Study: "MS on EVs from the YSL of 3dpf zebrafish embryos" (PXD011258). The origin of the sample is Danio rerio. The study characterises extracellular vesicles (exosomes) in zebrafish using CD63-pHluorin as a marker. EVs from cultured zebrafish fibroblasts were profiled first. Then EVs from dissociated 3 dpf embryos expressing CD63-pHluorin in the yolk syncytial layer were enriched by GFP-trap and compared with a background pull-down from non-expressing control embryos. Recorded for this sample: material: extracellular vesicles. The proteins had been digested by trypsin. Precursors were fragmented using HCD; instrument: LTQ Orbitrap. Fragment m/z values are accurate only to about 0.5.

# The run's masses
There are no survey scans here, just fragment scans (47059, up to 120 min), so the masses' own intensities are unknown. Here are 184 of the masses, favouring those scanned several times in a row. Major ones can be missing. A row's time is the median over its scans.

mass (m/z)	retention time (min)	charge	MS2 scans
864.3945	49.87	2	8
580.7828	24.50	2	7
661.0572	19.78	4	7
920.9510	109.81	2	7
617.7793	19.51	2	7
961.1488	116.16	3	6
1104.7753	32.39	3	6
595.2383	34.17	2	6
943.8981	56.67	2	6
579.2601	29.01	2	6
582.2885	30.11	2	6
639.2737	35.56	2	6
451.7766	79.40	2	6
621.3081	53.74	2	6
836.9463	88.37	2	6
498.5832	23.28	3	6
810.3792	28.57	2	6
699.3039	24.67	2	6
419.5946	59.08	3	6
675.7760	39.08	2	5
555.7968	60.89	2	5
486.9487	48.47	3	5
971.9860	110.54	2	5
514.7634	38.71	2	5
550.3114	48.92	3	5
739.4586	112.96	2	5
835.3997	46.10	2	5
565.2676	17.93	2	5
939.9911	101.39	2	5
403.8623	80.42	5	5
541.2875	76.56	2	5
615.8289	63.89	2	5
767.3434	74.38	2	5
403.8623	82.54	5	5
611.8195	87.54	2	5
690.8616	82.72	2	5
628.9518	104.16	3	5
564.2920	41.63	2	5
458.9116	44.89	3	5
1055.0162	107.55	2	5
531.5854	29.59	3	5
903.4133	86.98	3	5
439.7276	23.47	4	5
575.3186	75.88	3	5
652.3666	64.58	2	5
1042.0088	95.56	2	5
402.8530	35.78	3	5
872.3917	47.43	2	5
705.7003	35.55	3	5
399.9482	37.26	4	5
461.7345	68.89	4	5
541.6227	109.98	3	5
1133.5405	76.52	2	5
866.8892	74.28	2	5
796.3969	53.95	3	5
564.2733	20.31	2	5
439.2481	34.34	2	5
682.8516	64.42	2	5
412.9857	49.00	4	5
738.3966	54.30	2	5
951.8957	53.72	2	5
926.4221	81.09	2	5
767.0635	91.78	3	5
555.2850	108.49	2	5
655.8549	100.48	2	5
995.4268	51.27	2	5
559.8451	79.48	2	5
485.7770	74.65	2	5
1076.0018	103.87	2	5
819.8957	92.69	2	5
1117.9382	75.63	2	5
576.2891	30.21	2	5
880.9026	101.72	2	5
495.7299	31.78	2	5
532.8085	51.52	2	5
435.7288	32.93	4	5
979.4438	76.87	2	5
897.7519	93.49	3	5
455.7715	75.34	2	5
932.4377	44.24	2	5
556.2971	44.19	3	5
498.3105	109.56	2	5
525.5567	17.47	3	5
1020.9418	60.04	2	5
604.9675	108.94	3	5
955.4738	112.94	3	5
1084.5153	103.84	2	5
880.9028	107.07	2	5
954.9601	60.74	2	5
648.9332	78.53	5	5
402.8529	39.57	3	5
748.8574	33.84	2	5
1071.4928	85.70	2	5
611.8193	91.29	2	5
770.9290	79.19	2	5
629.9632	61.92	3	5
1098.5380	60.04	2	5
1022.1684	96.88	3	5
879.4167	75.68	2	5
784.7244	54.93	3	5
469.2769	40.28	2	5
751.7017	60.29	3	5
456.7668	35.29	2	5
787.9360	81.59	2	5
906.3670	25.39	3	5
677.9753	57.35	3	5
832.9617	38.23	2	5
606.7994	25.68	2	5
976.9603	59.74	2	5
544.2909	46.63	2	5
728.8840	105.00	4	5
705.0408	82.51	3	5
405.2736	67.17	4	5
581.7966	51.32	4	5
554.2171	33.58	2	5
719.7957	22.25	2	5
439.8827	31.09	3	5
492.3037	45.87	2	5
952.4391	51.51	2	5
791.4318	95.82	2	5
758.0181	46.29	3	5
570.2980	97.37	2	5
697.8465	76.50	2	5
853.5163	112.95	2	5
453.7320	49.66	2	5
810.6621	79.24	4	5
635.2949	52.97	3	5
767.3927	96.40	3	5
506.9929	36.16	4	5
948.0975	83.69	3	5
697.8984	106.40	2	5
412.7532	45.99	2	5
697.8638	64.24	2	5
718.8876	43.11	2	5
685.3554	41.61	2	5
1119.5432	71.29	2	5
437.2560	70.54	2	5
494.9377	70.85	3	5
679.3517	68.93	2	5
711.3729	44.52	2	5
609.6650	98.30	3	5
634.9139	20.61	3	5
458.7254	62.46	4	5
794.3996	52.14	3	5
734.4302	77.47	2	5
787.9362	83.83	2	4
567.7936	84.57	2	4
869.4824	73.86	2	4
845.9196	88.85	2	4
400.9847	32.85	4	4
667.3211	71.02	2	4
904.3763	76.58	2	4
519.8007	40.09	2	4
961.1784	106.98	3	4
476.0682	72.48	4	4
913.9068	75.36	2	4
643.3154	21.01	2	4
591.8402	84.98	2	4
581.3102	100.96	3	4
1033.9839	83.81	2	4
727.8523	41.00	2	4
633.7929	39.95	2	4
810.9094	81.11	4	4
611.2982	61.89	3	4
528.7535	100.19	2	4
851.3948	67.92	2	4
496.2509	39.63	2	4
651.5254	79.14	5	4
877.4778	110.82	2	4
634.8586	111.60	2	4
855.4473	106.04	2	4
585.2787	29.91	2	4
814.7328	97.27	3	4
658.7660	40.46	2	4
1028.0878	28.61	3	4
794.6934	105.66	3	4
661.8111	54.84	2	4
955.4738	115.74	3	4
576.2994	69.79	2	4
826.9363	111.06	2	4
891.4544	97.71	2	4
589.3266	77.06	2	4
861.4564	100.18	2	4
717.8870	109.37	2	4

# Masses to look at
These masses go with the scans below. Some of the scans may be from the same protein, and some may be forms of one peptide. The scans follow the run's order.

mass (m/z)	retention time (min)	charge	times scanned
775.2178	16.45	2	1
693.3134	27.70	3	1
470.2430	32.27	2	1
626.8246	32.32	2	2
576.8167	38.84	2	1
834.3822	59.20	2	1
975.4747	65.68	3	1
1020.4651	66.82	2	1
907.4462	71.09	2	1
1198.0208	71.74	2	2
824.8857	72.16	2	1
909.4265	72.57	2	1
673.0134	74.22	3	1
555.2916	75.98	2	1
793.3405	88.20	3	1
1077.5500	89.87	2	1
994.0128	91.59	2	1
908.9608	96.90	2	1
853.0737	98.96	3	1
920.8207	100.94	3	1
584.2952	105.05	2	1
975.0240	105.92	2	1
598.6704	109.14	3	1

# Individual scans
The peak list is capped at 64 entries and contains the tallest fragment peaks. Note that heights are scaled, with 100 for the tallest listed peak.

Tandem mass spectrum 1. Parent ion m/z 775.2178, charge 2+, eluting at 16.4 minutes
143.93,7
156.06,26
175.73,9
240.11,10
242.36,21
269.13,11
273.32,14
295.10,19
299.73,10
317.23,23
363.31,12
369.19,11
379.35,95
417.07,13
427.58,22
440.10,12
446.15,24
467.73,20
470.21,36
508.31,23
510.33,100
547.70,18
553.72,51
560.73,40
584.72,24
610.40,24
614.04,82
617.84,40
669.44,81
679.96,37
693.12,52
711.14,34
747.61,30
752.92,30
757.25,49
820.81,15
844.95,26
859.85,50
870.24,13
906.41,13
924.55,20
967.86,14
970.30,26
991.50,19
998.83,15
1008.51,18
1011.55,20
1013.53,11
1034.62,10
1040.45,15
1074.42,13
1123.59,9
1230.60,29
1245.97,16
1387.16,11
Matches: unknown

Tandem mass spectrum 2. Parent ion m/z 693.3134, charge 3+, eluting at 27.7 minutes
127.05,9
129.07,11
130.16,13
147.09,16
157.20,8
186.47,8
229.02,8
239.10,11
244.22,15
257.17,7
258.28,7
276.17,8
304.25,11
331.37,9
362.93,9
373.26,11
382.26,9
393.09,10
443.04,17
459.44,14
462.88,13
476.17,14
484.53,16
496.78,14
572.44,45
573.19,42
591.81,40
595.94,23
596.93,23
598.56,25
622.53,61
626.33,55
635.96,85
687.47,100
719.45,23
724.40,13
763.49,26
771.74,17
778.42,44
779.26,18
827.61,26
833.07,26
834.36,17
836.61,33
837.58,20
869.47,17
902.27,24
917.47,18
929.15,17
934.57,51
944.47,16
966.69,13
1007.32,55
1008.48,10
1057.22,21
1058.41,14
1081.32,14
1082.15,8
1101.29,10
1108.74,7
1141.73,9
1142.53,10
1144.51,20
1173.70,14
Matches:
  RTEEFDQTHTNPSQMEK - secure
Interpreted peaks:
y1+: 147.09
y2+: 276.17
y5+: 622.53
y6+: 719.45
y8+: 934.57
b6+: 778.42
b8+: 1007.32
b9+: 1144.51
b14++: 836.61
b16++: 966.69
b13-H2O++: 763.49
b14-H2O++: 827.61
b15++ or y15-H2O++: 902.27
parent-H2O+++: 687.47
b6+ 13C: 779.26
b8+ 13C: 1008.48

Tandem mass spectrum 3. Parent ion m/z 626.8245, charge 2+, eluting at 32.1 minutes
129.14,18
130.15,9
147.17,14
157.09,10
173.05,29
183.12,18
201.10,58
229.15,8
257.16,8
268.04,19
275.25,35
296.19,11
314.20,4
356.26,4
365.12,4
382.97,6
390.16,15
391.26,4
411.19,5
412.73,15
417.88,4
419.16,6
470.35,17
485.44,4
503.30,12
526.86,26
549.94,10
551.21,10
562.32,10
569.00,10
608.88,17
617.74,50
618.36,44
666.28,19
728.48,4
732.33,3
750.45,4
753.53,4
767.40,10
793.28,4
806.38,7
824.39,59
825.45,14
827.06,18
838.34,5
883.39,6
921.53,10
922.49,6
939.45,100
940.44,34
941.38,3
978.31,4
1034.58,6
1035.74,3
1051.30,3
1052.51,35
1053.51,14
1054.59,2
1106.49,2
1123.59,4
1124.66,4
Matches:
  EAIDGTYIDKK - secure
Interpreted peaks:
y1+: 147.17
y2+: 275.25
y3+: 390.16
y4+: 503.30
y5+: 666.28
y6+: 767.40
y7+: 824.39
y7++: 412.73
y8+: 939.45
y8++: 470.35
y9+: 1052.51
y9++: 526.86
y10+: 1123.59
y10++: 562.32
b2+: 201.10
b3+: 314.20
b9+: 978.31
b10+: 1106.49
y1-H2O+: 129.14
y2-H2O+: 257.16
y7-H2O+: 806.38
y8-H2O+: 921.53
y9-H2O+: 1034.58
b2-H2O+: 183.12
b3-H2O+: 296.19
b4-H2O+: 411.19
b7-H2O+: 732.33
a2+: 173.05
parent-H2O++: 617.74
y3+ 13C: 391.26
y7+ 13C: 825.45
y8+ 13C: 940.44
y9-H2O+ 13C: 1035.74
y9+ 13C: 1053.51

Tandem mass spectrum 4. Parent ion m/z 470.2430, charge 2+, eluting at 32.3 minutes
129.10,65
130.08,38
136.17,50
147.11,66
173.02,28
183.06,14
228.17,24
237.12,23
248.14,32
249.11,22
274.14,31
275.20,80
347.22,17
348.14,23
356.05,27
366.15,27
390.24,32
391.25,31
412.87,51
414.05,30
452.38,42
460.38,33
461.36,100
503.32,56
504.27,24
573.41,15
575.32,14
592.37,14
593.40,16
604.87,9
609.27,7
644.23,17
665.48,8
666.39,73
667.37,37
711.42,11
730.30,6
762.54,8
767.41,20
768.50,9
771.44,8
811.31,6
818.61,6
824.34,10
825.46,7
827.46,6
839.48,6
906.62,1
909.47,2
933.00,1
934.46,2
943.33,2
Against scan 3, this peptide measures about 313.16 Da lighter. The peaks in common include that scan's y1+, y2+, y3+, y4+, y5+, y6+, y7+ and y7++.
Matches:
  DGTYIDKK - secure
Interpreted peaks:
y1+: 147.11
y2+: 275.20
y3+: 390.24
y4+: 503.32
y5+: 666.39
y6+: 767.41
y7+: 824.34
y7++: 412.87
b2+: 173.02
b3+: 274.14
y1-H2O+: 129.10
parent-H2O++: 461.36
imm. Y: 136.17
y4+ 13C: 504.27
y5+ 13C: 667.37
y6+ 13C: 768.50

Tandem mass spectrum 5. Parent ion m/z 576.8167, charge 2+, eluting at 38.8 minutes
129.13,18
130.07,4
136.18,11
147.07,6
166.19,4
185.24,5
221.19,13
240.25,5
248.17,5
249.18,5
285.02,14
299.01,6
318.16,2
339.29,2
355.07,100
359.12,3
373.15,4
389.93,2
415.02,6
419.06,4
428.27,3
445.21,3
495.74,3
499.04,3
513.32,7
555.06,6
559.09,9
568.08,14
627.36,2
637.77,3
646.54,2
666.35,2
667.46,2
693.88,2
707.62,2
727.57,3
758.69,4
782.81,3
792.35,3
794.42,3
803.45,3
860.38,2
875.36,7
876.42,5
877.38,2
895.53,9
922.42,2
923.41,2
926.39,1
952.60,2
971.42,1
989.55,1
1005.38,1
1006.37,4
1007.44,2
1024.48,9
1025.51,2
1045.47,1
Matches:
  KETGAASFLTK - secure
Interpreted peaks:
y1+: 147.07
y2+: 248.17
y6+: 666.35
y8+: 794.42
y9+: 895.53
y10+: 1024.48
b3+: 359.12
b8+: 792.35
y1-H2O+: 129.13
b2-H2O+: 240.25
b7-H2O+: 627.36
parent-H2O++: 568.08
y10+ 13C: 1025.51

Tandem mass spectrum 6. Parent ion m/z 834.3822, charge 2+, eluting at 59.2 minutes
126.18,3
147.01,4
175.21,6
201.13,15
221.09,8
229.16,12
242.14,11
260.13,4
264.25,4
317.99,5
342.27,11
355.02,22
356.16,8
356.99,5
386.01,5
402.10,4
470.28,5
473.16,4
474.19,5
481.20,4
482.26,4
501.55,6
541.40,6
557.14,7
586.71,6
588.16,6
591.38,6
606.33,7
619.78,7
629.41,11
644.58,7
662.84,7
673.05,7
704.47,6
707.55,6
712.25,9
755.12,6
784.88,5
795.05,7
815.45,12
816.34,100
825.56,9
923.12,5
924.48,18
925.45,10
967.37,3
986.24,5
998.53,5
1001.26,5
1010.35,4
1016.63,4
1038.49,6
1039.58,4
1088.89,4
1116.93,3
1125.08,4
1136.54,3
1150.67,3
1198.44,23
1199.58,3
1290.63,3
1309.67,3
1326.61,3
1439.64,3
Matches:
  DILQC[+57.0215]NPDTEAYTK - secure
Interpreted peaks:
y1+: 147.01
y4+: 482.26
y6+: 712.25
y8+: 924.48
y9+: 1038.49
y10+: 1198.44
y11+: 1326.61
y12+: 1439.64
b2+: 229.16
b3+: 342.27
b4+: 470.28
a2+: 201.13
parent-H2O++: 825.56
y8+ 13C: 925.45
y10+ 13C: 1199.58

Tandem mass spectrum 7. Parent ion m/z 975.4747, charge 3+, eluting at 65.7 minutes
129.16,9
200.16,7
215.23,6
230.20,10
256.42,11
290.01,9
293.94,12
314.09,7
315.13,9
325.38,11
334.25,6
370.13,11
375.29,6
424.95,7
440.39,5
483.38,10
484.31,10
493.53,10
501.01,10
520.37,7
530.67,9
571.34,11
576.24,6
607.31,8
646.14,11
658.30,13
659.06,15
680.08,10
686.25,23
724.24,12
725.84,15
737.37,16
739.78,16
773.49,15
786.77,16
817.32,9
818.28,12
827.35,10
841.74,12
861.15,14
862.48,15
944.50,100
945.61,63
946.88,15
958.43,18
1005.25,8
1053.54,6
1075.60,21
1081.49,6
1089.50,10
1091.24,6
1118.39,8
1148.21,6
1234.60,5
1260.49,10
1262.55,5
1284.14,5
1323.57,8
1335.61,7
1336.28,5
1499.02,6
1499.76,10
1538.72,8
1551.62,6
Matches: unidentified

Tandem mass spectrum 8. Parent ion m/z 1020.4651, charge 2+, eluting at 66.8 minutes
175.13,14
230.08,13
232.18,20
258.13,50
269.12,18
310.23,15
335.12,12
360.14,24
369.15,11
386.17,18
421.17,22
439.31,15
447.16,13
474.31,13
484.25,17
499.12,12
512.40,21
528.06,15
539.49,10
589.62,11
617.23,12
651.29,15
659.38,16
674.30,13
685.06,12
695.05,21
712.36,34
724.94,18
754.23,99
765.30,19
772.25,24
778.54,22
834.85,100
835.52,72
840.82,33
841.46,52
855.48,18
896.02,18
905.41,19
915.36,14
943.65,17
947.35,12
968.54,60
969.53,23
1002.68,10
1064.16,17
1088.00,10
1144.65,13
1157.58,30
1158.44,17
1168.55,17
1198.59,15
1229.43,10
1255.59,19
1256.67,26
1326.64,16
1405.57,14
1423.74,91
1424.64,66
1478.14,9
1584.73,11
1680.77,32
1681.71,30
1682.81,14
Matches:
  AC[+57.0215]QPC[+57.0215]PAGTEPVLGYEYK - secure
Interpreted peaks:
y2+: 310.23
y3+: 439.31
y5+: 659.38
y6+: 772.25
y8+: 968.54
y10+: 1198.59
y11+: 1255.59
y12+: 1326.64
y13+: 1423.74
y13++: 712.36
y15+: 1680.77
y15++: 840.82
y16++: 905.41
b2+: 232.18
b3+: 360.14
b5+: 617.23
y3-H2O+: 421.17
b15-NH3+: 1584.73
a9+: 915.36
y8+ 13C: 969.53
y13+ 13C: 1424.64
y15+ 13C: 1681.71

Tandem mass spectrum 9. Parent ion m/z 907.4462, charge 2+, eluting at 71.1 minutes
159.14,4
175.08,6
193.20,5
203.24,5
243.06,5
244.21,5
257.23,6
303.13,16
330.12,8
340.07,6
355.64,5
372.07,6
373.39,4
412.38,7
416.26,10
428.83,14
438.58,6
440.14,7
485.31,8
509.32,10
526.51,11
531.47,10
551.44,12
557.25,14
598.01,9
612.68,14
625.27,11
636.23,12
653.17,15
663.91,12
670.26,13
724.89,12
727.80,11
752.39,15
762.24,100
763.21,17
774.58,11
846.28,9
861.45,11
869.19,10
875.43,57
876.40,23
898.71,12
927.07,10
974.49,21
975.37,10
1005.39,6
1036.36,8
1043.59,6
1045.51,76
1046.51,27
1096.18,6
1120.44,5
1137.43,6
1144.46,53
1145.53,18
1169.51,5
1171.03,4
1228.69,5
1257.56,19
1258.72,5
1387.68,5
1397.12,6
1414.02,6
Matches:
  GQENQLVAVIPC[+57.0215]SDQR - secure
Interpreted peaks:
y1+: 175.08
y2+: 303.13
y6+: 762.24
y7+: 875.43
y8+: 974.49
y9+: 1045.51
y10+: 1144.46
y11+: 1257.56
b5+: 557.25
b6+: 670.26
b6-NH3+: 653.17
b7-NH3+: 752.39
parent-H2O++: 898.71
y6+ 13C: 763.21
y7+ 13C: 876.40
y8+ 13C: 975.37
y9+ 13C: 1046.51
y10+ 13C: 1145.53
y11+ 13C: 1258.72

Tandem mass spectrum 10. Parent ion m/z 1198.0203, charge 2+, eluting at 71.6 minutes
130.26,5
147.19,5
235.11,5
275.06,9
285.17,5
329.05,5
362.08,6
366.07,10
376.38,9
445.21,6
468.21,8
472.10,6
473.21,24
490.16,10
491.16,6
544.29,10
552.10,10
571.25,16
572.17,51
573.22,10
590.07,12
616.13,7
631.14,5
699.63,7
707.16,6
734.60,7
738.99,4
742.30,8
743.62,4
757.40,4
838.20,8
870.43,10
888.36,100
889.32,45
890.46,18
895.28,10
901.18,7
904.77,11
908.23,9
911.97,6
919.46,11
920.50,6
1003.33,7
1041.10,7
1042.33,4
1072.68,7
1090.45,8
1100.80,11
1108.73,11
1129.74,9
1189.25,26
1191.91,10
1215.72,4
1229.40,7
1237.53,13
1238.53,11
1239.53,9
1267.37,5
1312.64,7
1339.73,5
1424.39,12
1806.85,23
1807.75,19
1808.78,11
Matches:
  QSC[+57.0215]NVPATNSVFSDPC[+57.0215]YGTYK - secure
Interpreted peaks:
y1+: 147.19
y4+: 468.21
y5+: 631.14
y7+: 888.36
y8+: 1003.33
y9+: 1090.45
y10+: 1237.53
y16+: 1806.85
b3+: 376.38
b4+: 490.16
b7+: 757.40
y1-NH3+: 130.26
y7-H2O+: 870.43
b4-H2O+: 472.10
b4-NH3+: 473.21
b5-H2O+: 571.25
b5-NH3+: 572.17
parent-H2O++: 1189.25
b5-NH3+ 13C: 573.22
y7+ 13C: 889.32
y10+ 13C: 1238.53
y16+ 13C: 1807.75

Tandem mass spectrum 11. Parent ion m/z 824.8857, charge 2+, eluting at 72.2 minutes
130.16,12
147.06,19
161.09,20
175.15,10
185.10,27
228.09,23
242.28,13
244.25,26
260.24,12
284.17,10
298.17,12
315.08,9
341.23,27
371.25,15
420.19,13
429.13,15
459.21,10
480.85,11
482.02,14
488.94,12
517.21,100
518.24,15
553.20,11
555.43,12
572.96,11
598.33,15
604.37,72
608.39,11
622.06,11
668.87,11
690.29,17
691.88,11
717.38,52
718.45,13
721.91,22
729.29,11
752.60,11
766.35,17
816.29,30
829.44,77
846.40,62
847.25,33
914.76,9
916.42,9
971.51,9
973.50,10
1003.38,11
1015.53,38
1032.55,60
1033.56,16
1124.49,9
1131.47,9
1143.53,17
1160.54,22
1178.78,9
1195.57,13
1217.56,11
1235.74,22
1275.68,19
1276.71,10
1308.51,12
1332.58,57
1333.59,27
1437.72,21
Matches:
  TSQGDQWELSPC[+57.0215]LK - secure
Interpreted peaks:
y1+: 147.06
y2+: 260.24
y3+: 420.19
y4+: 517.21
y5+: 604.37
y6+: 717.38
y7+: 846.40
y8+: 1032.55
y9+: 1160.54
y10+: 1275.68
y11+: 1332.58
y9-NH3+: 1143.53
a2+: 161.09
y4+ 13C: 518.24
y6+ 13C: 718.45
y7+ 13C: 847.25
y8+ 13C: 1033.56
y10+ 13C: 1276.71
y11+ 13C: 1333.59

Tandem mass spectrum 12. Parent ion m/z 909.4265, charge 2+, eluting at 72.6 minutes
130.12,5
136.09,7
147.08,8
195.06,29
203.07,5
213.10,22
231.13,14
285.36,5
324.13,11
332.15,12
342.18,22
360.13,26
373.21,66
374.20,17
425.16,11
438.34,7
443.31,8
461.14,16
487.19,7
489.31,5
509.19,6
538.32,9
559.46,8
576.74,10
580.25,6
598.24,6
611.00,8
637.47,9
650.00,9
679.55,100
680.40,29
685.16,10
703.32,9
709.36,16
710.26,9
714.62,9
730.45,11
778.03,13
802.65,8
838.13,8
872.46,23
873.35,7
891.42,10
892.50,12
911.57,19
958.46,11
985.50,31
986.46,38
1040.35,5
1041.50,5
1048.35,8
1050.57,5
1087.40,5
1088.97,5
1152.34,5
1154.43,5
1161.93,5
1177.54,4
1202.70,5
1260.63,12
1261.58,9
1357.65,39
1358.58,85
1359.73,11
Matches:
  [+42.0106]-STETPPDQAAEYIPEK - secure
Interpreted peaks:
y1+: 147.08
y3+: 373.21
y11+: 1260.63
y12+: 1357.65
y12++: 679.55
b2+: 231.13
b3+: 360.13
b4+: 461.14
b10+: 1040.35
b2-H2O+: 213.10
b3-H2O+: 342.18
b4-H2O+: 443.31
b11-NH3+: 1152.34
a2+: 203.07
a3+: 332.15
imm. Y: 136.09
y3+ 13C: 374.20
y11+ 13C: 1261.58

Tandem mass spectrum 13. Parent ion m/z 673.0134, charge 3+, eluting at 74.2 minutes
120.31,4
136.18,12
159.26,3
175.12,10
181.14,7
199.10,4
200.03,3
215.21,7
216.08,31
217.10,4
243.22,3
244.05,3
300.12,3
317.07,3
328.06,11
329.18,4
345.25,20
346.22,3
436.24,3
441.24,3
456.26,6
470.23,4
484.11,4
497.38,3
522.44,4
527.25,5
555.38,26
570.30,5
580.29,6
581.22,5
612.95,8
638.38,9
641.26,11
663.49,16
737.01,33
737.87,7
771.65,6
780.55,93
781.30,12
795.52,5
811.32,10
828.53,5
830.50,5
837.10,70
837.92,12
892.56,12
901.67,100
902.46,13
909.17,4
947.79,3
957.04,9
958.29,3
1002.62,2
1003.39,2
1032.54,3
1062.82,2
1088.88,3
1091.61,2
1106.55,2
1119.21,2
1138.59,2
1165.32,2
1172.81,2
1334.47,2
Matches:
  SQELSFTDVHFRPGQIR - secure
Interpreted peaks:
y1+: 175.12
y5+: 570.30
y9++: 555.38
y10++: 612.95
y11++: 663.49
y12++: 737.01
y13++: 780.55
y14++: 837.10
y15++: 901.67
b2+: 216.08
b3+: 345.25
y4-NH3+: 456.26
y15-H2O++: 892.56
b2-NH3+: 199.10
b3-NH3+: 328.06
b4-NH3+: 441.24
b5-H2O+: 527.25
a3+: 317.07

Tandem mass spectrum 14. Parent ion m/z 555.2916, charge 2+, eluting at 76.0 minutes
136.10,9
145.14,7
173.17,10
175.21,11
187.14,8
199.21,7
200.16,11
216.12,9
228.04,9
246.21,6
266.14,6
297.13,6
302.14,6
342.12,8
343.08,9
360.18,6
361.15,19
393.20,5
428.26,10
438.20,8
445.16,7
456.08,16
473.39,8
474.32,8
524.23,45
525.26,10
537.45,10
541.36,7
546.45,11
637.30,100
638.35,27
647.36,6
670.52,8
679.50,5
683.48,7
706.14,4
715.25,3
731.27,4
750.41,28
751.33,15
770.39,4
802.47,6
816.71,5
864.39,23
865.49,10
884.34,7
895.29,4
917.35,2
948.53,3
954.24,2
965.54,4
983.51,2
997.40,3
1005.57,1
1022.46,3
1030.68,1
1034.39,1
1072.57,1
Matches:
  SGTNILYWR - secure
Interpreted peaks:
y1+: 175.21
y2+: 361.15
y3+: 524.23
y4+: 637.30
y5+: 750.41
y6+: 864.39
y7+: 965.54
y8+: 1022.46
b2+: 145.14
b3+: 246.21
b4+: 360.18
y7-NH3+: 948.53
b3-H2O+: 228.04
b4-H2O+: 342.12
b7-H2O+: 731.27
b8-H2O+: 917.35
a5+: 445.16
b4-NH3+ or y2-H2O+: 343.08
parent-H2O++: 546.45
imm. Y: 136.10
y3+ 13C: 525.26
y4+ 13C: 638.35
y5+ 13C: 751.33
y6+ 13C: 865.49

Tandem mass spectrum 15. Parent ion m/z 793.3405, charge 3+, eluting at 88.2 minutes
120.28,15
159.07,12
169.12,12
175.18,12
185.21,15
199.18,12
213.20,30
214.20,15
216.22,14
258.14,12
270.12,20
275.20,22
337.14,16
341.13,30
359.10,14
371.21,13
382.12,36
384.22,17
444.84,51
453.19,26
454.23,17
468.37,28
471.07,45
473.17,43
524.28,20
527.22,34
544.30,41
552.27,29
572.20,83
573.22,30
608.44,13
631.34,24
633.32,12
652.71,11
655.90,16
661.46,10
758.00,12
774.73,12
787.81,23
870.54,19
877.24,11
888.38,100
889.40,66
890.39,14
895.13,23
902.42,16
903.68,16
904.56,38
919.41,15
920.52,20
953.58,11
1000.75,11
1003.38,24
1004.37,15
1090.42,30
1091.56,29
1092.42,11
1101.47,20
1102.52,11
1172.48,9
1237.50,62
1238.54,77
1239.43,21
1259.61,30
Compared with scan 10, this peptide measures about 17.03 Da lighter. Shared peaks include scan 10's y4+, y5+, y7+, y8+, y9+ and y10+. Moved by the same mass: scan 10's b3+ to 359.10, b4+ to 473.17.
Matches:
  [-17.0265]-QSC[+57.0215]NVPATNSVFSDPC[+57.0215]YGTYK - secure
Interpreted peaks:
y4+: 468.37
y5+: 631.34
y7+: 888.38
y7++: 444.84
y8+: 1003.38
y9+: 1090.42
y10+: 1237.50
y17++: 953.58
b2+: 199.18
b3+: 359.10
b4+: 473.17
b5+: 572.20
b3-H2O+: 341.13
b5+ 13C: 573.22
y7+ 13C: 889.40
y8+ 13C: 1004.37

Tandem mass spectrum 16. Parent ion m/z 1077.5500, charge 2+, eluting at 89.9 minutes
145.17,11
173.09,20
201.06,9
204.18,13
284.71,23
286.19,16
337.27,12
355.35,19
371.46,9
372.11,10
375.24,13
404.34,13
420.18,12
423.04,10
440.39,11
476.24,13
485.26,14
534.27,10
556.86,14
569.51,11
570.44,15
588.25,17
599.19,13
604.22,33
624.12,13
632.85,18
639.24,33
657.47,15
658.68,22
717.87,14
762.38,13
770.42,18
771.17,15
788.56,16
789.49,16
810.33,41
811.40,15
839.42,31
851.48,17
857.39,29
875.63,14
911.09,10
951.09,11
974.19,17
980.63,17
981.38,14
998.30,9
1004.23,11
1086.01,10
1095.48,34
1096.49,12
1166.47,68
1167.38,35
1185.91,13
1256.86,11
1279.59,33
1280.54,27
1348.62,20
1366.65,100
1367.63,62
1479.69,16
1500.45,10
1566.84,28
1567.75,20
Matches:
  TALSSQSISLADTFQGATVEK - secure
Interpreted peaks:
y3+: 375.24
y4+: 476.24
y6+: 604.22
y10+: 1095.48
y11+: 1166.47
y12+: 1279.59
y13+: 1366.65
y14+: 1479.69
y15+: 1566.84
b2+: 173.09
b3+: 286.19
b6+: 588.25
y13-H2O+: 1348.62
b8-H2O+: 770.42
b9-H2O+: 857.39
a2+: 145.17
y10+ 13C: 1096.49
y11+ 13C: 1167.38
y12+ 13C: 1280.54
y13+ 13C: 1367.63
y15+ 13C: 1567.75

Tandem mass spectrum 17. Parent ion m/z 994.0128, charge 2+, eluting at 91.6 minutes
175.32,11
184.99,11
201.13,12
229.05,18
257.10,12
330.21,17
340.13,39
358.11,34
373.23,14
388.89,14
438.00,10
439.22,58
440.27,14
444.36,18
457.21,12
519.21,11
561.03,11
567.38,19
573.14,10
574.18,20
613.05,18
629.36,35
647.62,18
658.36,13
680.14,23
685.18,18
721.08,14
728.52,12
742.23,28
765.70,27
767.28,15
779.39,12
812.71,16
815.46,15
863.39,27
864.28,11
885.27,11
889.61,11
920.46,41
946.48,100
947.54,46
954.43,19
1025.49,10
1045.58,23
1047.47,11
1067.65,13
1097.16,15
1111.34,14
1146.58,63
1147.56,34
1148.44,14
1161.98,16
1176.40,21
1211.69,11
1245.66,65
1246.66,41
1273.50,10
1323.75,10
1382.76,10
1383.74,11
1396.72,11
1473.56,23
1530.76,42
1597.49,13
Matches:
  [+42.0106]-DVTVGDIVTVGEC[+57.0215]RPLSK - probable
Interpreted peaks:
y4+: 444.36
y8+: 946.48
y9+: 1045.58
y10+: 1146.58
y11+: 1245.66
y12++: 680.14
y14+: 1530.76
y15++: 815.46
b2+: 257.10
b3+: 358.11
b4+: 457.21
b6+: 629.36
b7+: 742.23
y13-H2O++: 728.52
b3-H2O+: 340.13
b4-H2O+: 439.22
a2+: 229.05
a3+ or y3-NH3+: 330.21
b4-H2O+ 13C: 440.27
y8+ 13C: 947.54
y10+ 13C: 1147.56
y11+ 13C: 1246.66

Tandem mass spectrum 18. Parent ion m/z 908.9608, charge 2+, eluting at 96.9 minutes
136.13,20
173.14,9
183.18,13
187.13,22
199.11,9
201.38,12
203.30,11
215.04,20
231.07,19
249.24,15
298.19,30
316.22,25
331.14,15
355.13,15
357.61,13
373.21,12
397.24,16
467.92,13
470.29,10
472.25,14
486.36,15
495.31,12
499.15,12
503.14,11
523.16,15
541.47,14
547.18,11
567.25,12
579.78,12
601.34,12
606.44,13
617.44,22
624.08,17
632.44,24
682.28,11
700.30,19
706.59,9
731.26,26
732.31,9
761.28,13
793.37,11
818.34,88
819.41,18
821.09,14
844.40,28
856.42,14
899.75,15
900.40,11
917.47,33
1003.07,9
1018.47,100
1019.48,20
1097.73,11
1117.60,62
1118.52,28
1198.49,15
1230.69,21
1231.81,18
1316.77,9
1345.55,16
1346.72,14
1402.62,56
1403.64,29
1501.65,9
Matches:
  DVTVGDIVTVGEC[+57.0215]RPLS - secure
Interpreted peaks:
y5+: 632.44
y6+: 761.28
y7+: 818.34
y8+: 917.47
y9+: 1018.47
y10+: 1117.60
y11+: 1230.69
y13+: 1402.62
b2+: 215.04
b7+: 700.30
b4-H2O+: 397.24
b7-H2O+: 682.28
a2+: 187.13
b3-H2O+ or y3-H2O+: 298.19
y3+ or b3+: 316.22
b5+ or y4+: 472.25
y12+ or b13+: 1345.55
y14+ or b14+: 1501.65
parent-H2O++: 899.75
y7+ 13C: 819.41
y9+ 13C: 1019.48
y10+ 13C: 1118.52
y11+ 13C: 1231.81
y13+ 13C: 1403.64

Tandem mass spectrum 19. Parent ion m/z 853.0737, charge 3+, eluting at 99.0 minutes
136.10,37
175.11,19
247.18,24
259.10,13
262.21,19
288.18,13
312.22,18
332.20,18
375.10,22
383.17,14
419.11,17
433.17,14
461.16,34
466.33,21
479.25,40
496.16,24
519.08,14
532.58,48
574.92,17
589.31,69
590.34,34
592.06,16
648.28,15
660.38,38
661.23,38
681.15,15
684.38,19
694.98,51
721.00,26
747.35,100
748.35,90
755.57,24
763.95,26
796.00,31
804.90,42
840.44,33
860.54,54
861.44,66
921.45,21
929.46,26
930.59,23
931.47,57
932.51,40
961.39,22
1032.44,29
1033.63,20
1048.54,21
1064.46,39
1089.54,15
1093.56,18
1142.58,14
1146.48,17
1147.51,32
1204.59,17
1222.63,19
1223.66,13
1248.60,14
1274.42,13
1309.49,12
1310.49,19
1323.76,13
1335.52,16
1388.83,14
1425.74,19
Matches:
  EGLHYTEVC[+57.0215]GYDTTALSAGPLFR - secure
Interpreted peaks:
y1+: 175.11
y5+: 589.31
y6+: 660.38
y7+: 747.35
y8+: 860.54
y9+: 931.47
y9++: 466.33
y10+: 1032.44
y12+: 1248.60
b8+: 929.46
b9+: 1089.54
b10+: 1146.48
b11+: 1309.49
b4-H2O+: 419.11
b14-H2O++: 804.90
b15-H2O++: 840.44
imm. Y: 136.10
y5+ 13C: 590.34
y9+ 13C: 932.51
y10+ 13C: 1033.63

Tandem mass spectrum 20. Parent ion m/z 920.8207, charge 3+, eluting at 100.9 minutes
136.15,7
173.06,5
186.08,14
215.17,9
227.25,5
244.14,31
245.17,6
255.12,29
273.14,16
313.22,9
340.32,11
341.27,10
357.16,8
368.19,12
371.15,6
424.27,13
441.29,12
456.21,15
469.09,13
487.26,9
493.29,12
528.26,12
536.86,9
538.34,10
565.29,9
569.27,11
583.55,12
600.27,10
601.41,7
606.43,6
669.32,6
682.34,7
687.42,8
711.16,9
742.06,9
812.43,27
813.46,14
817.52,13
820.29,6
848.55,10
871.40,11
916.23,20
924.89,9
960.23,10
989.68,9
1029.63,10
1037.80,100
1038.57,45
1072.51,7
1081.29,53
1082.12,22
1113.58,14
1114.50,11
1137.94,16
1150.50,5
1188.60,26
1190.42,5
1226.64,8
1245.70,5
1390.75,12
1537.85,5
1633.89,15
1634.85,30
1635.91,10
Matches:
  ANSITLSPGASQPFYITSLPDDKIPK - secure
Interpreted peaks:
y2+: 244.14
y3+: 357.16
y7+: 812.43
y10+: 1113.58
y11+: 1226.64
y14+: 1633.89
y14++: 817.52
y16++: 924.89
y19++: 1037.80
y21++: 1137.94
y22++: 1188.60
b2+: 186.08
b3+: 273.14
b5+: 487.26
b7+: 687.42
y2-NH3+: 227.25
b3-H2O+: 255.12
b4-H2O+: 368.19
b7-H2O+: 669.32
y5+ or b6+: 600.27
y20++ or b21++: 1081.29
imm. Y: 136.15
y10+ 13C: 1114.50

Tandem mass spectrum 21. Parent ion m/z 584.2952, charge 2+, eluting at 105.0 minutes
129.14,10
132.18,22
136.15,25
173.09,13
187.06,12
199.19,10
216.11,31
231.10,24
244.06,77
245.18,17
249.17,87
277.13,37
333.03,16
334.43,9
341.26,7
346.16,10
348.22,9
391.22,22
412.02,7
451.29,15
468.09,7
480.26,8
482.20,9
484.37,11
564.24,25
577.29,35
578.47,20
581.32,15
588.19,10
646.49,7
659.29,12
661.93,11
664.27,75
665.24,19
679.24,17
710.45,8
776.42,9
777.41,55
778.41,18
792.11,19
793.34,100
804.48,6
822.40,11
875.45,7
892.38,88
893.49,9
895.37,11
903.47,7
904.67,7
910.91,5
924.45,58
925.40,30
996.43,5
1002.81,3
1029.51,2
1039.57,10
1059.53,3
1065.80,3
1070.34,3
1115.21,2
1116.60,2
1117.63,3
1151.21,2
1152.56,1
Matches:
  GWFISPFGEK - secure
Interpreted peaks:
y4+: 480.26
y5+: 577.29
y6+: 664.27
y7+: 777.41
y8+: 924.45
b2+: 244.06
b3+: 391.22
b8+: 892.38
y1-H2O+: 129.14
b8-NH3+: 875.45
a2+: 216.11
y3+ or y6++: 333.03
y6+ 13C: 665.24
y7+ 13C: 778.41
b8+ 13C: 893.49
y8+ 13C: 925.40

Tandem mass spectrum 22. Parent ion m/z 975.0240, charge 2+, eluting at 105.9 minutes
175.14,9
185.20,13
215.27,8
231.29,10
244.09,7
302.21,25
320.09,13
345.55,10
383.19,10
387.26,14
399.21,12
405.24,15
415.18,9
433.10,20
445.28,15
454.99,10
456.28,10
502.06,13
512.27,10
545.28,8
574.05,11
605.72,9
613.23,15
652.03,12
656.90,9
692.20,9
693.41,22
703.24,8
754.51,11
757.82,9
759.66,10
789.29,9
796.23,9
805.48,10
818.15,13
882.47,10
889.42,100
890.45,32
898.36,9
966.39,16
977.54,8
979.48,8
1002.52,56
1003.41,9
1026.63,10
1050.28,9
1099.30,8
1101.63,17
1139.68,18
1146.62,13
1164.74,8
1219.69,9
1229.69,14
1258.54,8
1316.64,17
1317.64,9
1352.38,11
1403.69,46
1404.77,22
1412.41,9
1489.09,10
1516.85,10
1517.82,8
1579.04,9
Matches:
  FTALLSSQVIPVC[+57.0215]VSEAK - secure
Interpreted peaks:
y6+: 693.41
y8+: 889.42
y9+: 1002.52
y9++: 502.06
y10+: 1101.63
y11+: 1229.69
y12+: 1316.64
y13+: 1403.69
y14+: 1516.85
b3+: 320.09
b4+: 433.10
b2-H2O+: 231.29
b3-H2O+: 302.21
b4-H2O+: 415.18
b11-H2O+: 1139.68
a4+: 405.24
y8+ 13C: 890.45
y9+ 13C: 1003.41
y12+ 13C: 1317.64
y13+ 13C: 1404.77
y14+ 13C: 1517.82

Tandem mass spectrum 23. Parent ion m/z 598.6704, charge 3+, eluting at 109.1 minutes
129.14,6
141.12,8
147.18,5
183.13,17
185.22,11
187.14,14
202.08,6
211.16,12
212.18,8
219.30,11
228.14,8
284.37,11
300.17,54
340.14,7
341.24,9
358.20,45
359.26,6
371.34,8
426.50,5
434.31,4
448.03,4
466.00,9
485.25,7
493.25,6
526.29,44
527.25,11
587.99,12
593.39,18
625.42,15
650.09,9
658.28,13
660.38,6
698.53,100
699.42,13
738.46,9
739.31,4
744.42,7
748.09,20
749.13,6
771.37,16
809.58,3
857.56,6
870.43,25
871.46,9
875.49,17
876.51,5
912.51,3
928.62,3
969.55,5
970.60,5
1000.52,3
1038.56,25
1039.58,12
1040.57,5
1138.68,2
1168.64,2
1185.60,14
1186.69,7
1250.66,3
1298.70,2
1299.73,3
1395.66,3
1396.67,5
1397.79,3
Matches:
  ADIVPIFYHLVPAPNK - secure
Interpreted peaks:
y1+: 147.18
y3+: 358.20
y5+: 526.29
y6+: 625.42
y7+: 738.46
y8+: 875.49
y9+: 1038.56
y10+: 1185.60
y10++: 593.39
y11+: 1298.70
y11++: 650.09
y12+: 1395.66
y12++: 698.53
y12+++: 466.00
y13++: 748.09
b2+: 187.14
b3+: 300.17
y1-H2O+: 129.14
y3-H2O+: 340.14
y10-NH3+: 1168.64
b11-H2O+: 1250.66
y3+ 13C: 359.26
y5+ 13C: 527.25
y7+ 13C: 739.31
y8+ 13C: 876.51
y9+ 13C: 1039.58
y10+ 13C: 1186.69

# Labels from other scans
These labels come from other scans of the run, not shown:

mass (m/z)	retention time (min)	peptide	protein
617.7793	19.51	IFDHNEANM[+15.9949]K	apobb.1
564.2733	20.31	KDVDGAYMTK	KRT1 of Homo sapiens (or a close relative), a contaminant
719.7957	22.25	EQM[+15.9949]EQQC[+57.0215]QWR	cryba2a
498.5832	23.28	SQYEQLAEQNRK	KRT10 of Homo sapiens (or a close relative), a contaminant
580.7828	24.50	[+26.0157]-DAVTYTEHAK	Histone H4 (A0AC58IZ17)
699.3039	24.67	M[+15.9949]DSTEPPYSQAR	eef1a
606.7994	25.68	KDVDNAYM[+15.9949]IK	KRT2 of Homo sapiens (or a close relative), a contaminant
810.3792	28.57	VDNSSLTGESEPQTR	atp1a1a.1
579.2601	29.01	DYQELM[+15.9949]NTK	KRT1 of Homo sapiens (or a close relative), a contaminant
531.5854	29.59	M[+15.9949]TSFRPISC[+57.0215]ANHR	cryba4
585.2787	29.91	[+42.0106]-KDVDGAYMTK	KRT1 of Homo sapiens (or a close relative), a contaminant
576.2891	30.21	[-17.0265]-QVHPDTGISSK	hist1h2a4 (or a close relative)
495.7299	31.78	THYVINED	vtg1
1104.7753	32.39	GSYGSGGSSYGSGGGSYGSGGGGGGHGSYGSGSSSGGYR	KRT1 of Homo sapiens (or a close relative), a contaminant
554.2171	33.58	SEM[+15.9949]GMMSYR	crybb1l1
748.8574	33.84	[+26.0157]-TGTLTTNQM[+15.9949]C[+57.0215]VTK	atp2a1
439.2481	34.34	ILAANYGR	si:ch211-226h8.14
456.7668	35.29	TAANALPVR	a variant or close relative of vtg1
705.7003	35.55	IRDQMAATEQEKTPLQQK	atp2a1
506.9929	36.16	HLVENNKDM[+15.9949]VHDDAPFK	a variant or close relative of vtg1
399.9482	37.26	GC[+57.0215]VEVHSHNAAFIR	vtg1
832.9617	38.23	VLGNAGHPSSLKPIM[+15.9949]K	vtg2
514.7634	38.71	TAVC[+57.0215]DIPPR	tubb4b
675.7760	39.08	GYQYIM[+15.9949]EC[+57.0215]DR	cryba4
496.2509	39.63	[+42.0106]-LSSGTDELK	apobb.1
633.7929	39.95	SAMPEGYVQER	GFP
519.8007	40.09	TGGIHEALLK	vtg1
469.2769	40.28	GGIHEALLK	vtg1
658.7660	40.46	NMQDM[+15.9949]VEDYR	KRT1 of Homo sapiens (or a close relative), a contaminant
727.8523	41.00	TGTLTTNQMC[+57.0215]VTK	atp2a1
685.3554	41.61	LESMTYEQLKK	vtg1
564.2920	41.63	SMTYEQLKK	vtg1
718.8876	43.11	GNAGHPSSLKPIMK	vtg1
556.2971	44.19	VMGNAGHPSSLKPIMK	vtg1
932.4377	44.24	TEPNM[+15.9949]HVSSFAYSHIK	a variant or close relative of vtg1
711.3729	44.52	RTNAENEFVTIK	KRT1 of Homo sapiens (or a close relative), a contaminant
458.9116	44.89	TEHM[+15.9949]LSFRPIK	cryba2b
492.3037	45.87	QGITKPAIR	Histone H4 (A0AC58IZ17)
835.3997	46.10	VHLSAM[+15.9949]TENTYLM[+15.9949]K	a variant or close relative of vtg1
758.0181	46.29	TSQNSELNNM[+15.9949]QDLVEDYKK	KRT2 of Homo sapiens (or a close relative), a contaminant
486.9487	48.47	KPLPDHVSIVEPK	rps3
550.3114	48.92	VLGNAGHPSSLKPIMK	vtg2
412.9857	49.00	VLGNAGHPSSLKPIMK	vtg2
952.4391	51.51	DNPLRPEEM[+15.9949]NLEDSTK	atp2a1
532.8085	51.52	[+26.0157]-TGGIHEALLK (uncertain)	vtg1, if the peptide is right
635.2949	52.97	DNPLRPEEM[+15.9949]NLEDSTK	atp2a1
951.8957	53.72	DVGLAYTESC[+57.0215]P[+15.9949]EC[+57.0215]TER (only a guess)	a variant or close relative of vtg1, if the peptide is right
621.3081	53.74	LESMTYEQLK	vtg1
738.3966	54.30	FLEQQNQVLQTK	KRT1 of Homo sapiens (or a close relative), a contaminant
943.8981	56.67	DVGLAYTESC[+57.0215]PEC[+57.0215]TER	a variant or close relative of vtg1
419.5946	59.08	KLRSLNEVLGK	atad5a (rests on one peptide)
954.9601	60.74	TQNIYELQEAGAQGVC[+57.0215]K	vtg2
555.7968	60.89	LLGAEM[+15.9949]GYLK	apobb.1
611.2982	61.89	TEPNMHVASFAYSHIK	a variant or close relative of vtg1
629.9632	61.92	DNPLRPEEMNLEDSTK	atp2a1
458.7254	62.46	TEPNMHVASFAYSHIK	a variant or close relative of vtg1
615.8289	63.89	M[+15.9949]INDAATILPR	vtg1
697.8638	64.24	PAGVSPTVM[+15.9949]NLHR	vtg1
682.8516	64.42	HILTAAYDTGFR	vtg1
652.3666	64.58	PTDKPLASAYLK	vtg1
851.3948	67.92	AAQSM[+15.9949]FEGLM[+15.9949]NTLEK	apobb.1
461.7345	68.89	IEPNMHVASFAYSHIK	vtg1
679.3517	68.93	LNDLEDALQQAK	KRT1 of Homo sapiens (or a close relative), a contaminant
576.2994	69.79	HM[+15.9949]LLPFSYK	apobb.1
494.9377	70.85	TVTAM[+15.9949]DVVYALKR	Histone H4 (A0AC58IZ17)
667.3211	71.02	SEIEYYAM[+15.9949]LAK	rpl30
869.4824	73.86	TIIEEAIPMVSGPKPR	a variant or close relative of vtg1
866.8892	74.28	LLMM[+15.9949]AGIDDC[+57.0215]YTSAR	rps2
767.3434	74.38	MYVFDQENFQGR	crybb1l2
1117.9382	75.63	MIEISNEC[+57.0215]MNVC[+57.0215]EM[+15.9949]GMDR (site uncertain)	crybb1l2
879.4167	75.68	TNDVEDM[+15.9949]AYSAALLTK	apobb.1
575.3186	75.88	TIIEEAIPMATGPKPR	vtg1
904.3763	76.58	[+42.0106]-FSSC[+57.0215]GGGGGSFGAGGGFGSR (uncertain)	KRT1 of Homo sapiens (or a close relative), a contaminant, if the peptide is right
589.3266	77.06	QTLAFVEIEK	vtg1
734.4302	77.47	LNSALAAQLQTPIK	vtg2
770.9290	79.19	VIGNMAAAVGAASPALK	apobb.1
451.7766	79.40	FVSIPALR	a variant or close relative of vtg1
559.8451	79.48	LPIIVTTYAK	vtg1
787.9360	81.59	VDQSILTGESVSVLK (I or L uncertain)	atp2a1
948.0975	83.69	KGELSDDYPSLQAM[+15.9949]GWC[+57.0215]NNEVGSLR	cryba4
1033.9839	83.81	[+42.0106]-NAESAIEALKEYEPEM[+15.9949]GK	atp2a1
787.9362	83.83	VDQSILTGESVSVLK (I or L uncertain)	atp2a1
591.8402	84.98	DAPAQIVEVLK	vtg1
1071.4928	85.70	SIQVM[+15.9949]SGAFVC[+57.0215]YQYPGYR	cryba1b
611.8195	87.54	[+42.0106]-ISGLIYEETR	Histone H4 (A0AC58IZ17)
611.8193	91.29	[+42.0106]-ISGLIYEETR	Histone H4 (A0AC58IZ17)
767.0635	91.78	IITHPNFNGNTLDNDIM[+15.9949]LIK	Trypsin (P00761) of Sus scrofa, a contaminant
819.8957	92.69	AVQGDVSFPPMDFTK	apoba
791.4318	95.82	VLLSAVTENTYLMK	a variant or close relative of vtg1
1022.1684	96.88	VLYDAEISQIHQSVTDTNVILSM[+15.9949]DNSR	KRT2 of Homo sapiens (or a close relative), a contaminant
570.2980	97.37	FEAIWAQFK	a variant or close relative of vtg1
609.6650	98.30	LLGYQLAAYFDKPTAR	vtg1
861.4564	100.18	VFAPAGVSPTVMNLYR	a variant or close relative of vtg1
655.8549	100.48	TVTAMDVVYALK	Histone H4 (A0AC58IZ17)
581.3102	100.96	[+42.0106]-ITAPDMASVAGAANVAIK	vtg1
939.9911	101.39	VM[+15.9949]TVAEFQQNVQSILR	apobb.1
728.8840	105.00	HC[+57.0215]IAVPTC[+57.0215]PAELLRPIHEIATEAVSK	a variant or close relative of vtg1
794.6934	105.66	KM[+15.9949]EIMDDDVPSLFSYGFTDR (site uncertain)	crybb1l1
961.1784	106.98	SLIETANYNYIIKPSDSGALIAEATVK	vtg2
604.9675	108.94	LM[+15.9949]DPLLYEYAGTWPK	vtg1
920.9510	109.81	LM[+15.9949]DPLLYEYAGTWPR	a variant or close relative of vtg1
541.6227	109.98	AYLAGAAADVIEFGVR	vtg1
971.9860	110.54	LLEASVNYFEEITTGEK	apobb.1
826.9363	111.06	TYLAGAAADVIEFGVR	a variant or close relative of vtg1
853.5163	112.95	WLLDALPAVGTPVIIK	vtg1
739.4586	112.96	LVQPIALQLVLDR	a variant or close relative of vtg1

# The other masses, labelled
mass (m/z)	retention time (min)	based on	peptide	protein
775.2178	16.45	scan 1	not assigned	-
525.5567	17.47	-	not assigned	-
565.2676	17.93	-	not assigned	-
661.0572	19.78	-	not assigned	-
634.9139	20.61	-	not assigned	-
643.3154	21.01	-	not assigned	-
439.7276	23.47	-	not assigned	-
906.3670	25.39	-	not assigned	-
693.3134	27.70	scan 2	RTEEFDQTHTNPSQMEK	tpp2
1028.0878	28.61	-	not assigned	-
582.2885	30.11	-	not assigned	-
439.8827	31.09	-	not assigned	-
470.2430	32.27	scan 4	DGTYIDKK	rps11
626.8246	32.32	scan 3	EAIDGTYIDKK	rps11
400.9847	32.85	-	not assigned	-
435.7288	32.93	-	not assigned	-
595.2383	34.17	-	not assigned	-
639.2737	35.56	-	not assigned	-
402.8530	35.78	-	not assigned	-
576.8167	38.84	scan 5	KETGAASFLTK	tpp2
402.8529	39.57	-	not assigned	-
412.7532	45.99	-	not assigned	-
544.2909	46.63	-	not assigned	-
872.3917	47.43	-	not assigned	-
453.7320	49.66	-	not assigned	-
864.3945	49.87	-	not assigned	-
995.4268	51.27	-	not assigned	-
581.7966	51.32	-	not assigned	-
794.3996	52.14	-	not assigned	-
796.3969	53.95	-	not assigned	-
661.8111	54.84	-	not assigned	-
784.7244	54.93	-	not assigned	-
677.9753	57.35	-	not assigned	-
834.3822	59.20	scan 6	DILQC[+57.0215]NPDTEAYTK	kidins220a
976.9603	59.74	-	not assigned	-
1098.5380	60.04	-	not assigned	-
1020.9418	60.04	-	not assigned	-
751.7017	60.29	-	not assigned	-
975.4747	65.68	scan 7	not assigned	-
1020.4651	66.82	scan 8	AC[+57.0215]QPC[+57.0215]PAGTEPVLGYEYK	elapor2a
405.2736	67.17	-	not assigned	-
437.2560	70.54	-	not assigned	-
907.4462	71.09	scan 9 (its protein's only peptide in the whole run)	GQENQLVAVIPC[+57.0215]SDQR	tmem106a (rests on one peptide)
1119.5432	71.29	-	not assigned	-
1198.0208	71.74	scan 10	QSC[+57.0215]NVPATNSVFSDPC[+57.0215]YGTYK	si:ch211-226h8.14
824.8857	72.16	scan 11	TSQGDQWELSPC[+57.0215]LK	slc22a16
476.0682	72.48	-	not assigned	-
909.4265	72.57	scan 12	[+42.0106]-STETPPDQAAEYIPEK	cstf3
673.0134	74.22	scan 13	SQELSFTDVHFRPGQIR	tpp2
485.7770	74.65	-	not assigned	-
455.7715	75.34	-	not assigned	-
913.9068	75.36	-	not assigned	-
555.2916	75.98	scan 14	SGTNILYWR	elapor2a
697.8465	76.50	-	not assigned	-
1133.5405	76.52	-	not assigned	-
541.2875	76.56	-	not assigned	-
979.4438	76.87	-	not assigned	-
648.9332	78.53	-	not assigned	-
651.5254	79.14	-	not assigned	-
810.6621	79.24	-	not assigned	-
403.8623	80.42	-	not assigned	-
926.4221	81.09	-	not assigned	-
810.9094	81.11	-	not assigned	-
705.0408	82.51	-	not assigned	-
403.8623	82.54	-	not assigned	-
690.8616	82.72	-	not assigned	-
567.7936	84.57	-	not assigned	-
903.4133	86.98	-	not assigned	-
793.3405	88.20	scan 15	[-17.0265]-QSC[+57.0215]NVPATNSVFSDPC[+57.0215]YGTYK	si:ch211-226h8.14
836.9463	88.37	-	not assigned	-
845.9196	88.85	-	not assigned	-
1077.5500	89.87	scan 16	TALSSQSISLADTFQGATVEK	elapor2a
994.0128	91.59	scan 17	[+42.0106]-DVTVGDIVTVGEC[+57.0215]RPLSK	rps11
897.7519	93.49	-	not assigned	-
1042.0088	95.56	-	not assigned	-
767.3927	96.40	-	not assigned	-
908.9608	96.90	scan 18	DVTVGDIVTVGEC[+57.0215]RPLS	rps11
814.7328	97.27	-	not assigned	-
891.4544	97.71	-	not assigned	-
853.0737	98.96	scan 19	EGLHYTEVC[+57.0215]GYDTTALSAGPLFR	tpp2
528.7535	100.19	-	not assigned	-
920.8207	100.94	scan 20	ANSITLSPGASQPFYITSLPDDKIPK	tpp2
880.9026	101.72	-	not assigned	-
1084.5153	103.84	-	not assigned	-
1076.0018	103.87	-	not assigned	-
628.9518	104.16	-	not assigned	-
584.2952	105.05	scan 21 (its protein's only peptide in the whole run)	GWFISPFGEK	slc4a1a (rests on one peptide)
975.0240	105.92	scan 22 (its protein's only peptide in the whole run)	FTALLSSQVIPVC[+57.0215]VSEAK	eprs1 (rests on one peptide)
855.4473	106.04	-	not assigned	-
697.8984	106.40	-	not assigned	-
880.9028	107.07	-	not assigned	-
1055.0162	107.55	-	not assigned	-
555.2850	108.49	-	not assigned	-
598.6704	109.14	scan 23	ADIVPIFYHLVPAPNK	tpp2
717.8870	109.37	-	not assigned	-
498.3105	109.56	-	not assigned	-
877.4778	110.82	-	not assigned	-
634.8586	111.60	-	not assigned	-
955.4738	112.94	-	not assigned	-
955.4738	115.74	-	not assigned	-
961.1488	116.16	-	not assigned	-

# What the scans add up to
- Scans 2, 5, 13, 19, 20 and 23: 6 peptides of Tripeptidyl-peptidase 2 (tpp2, A0A8M1RJV2). These scans cover residues 19-29, 152-168, 607-629, 645-661, 937-962 and 985-1000 of its 1249 residues.
- Scans 3, 4, 17 and 18: 4 peptides of Small ribosomal subunit protein uS17 (rps11, Q7ZV05). These scans cover residues 50-60 and 120-137 of its 159 residues.
- Scans 8, 14 and 16: 3 peptides of Uncharacterized protein isoform X1 (elapor2a, A0AB32T786). These scans cover residues 232-240, 404-421 and 749-769 of its 1082 residues.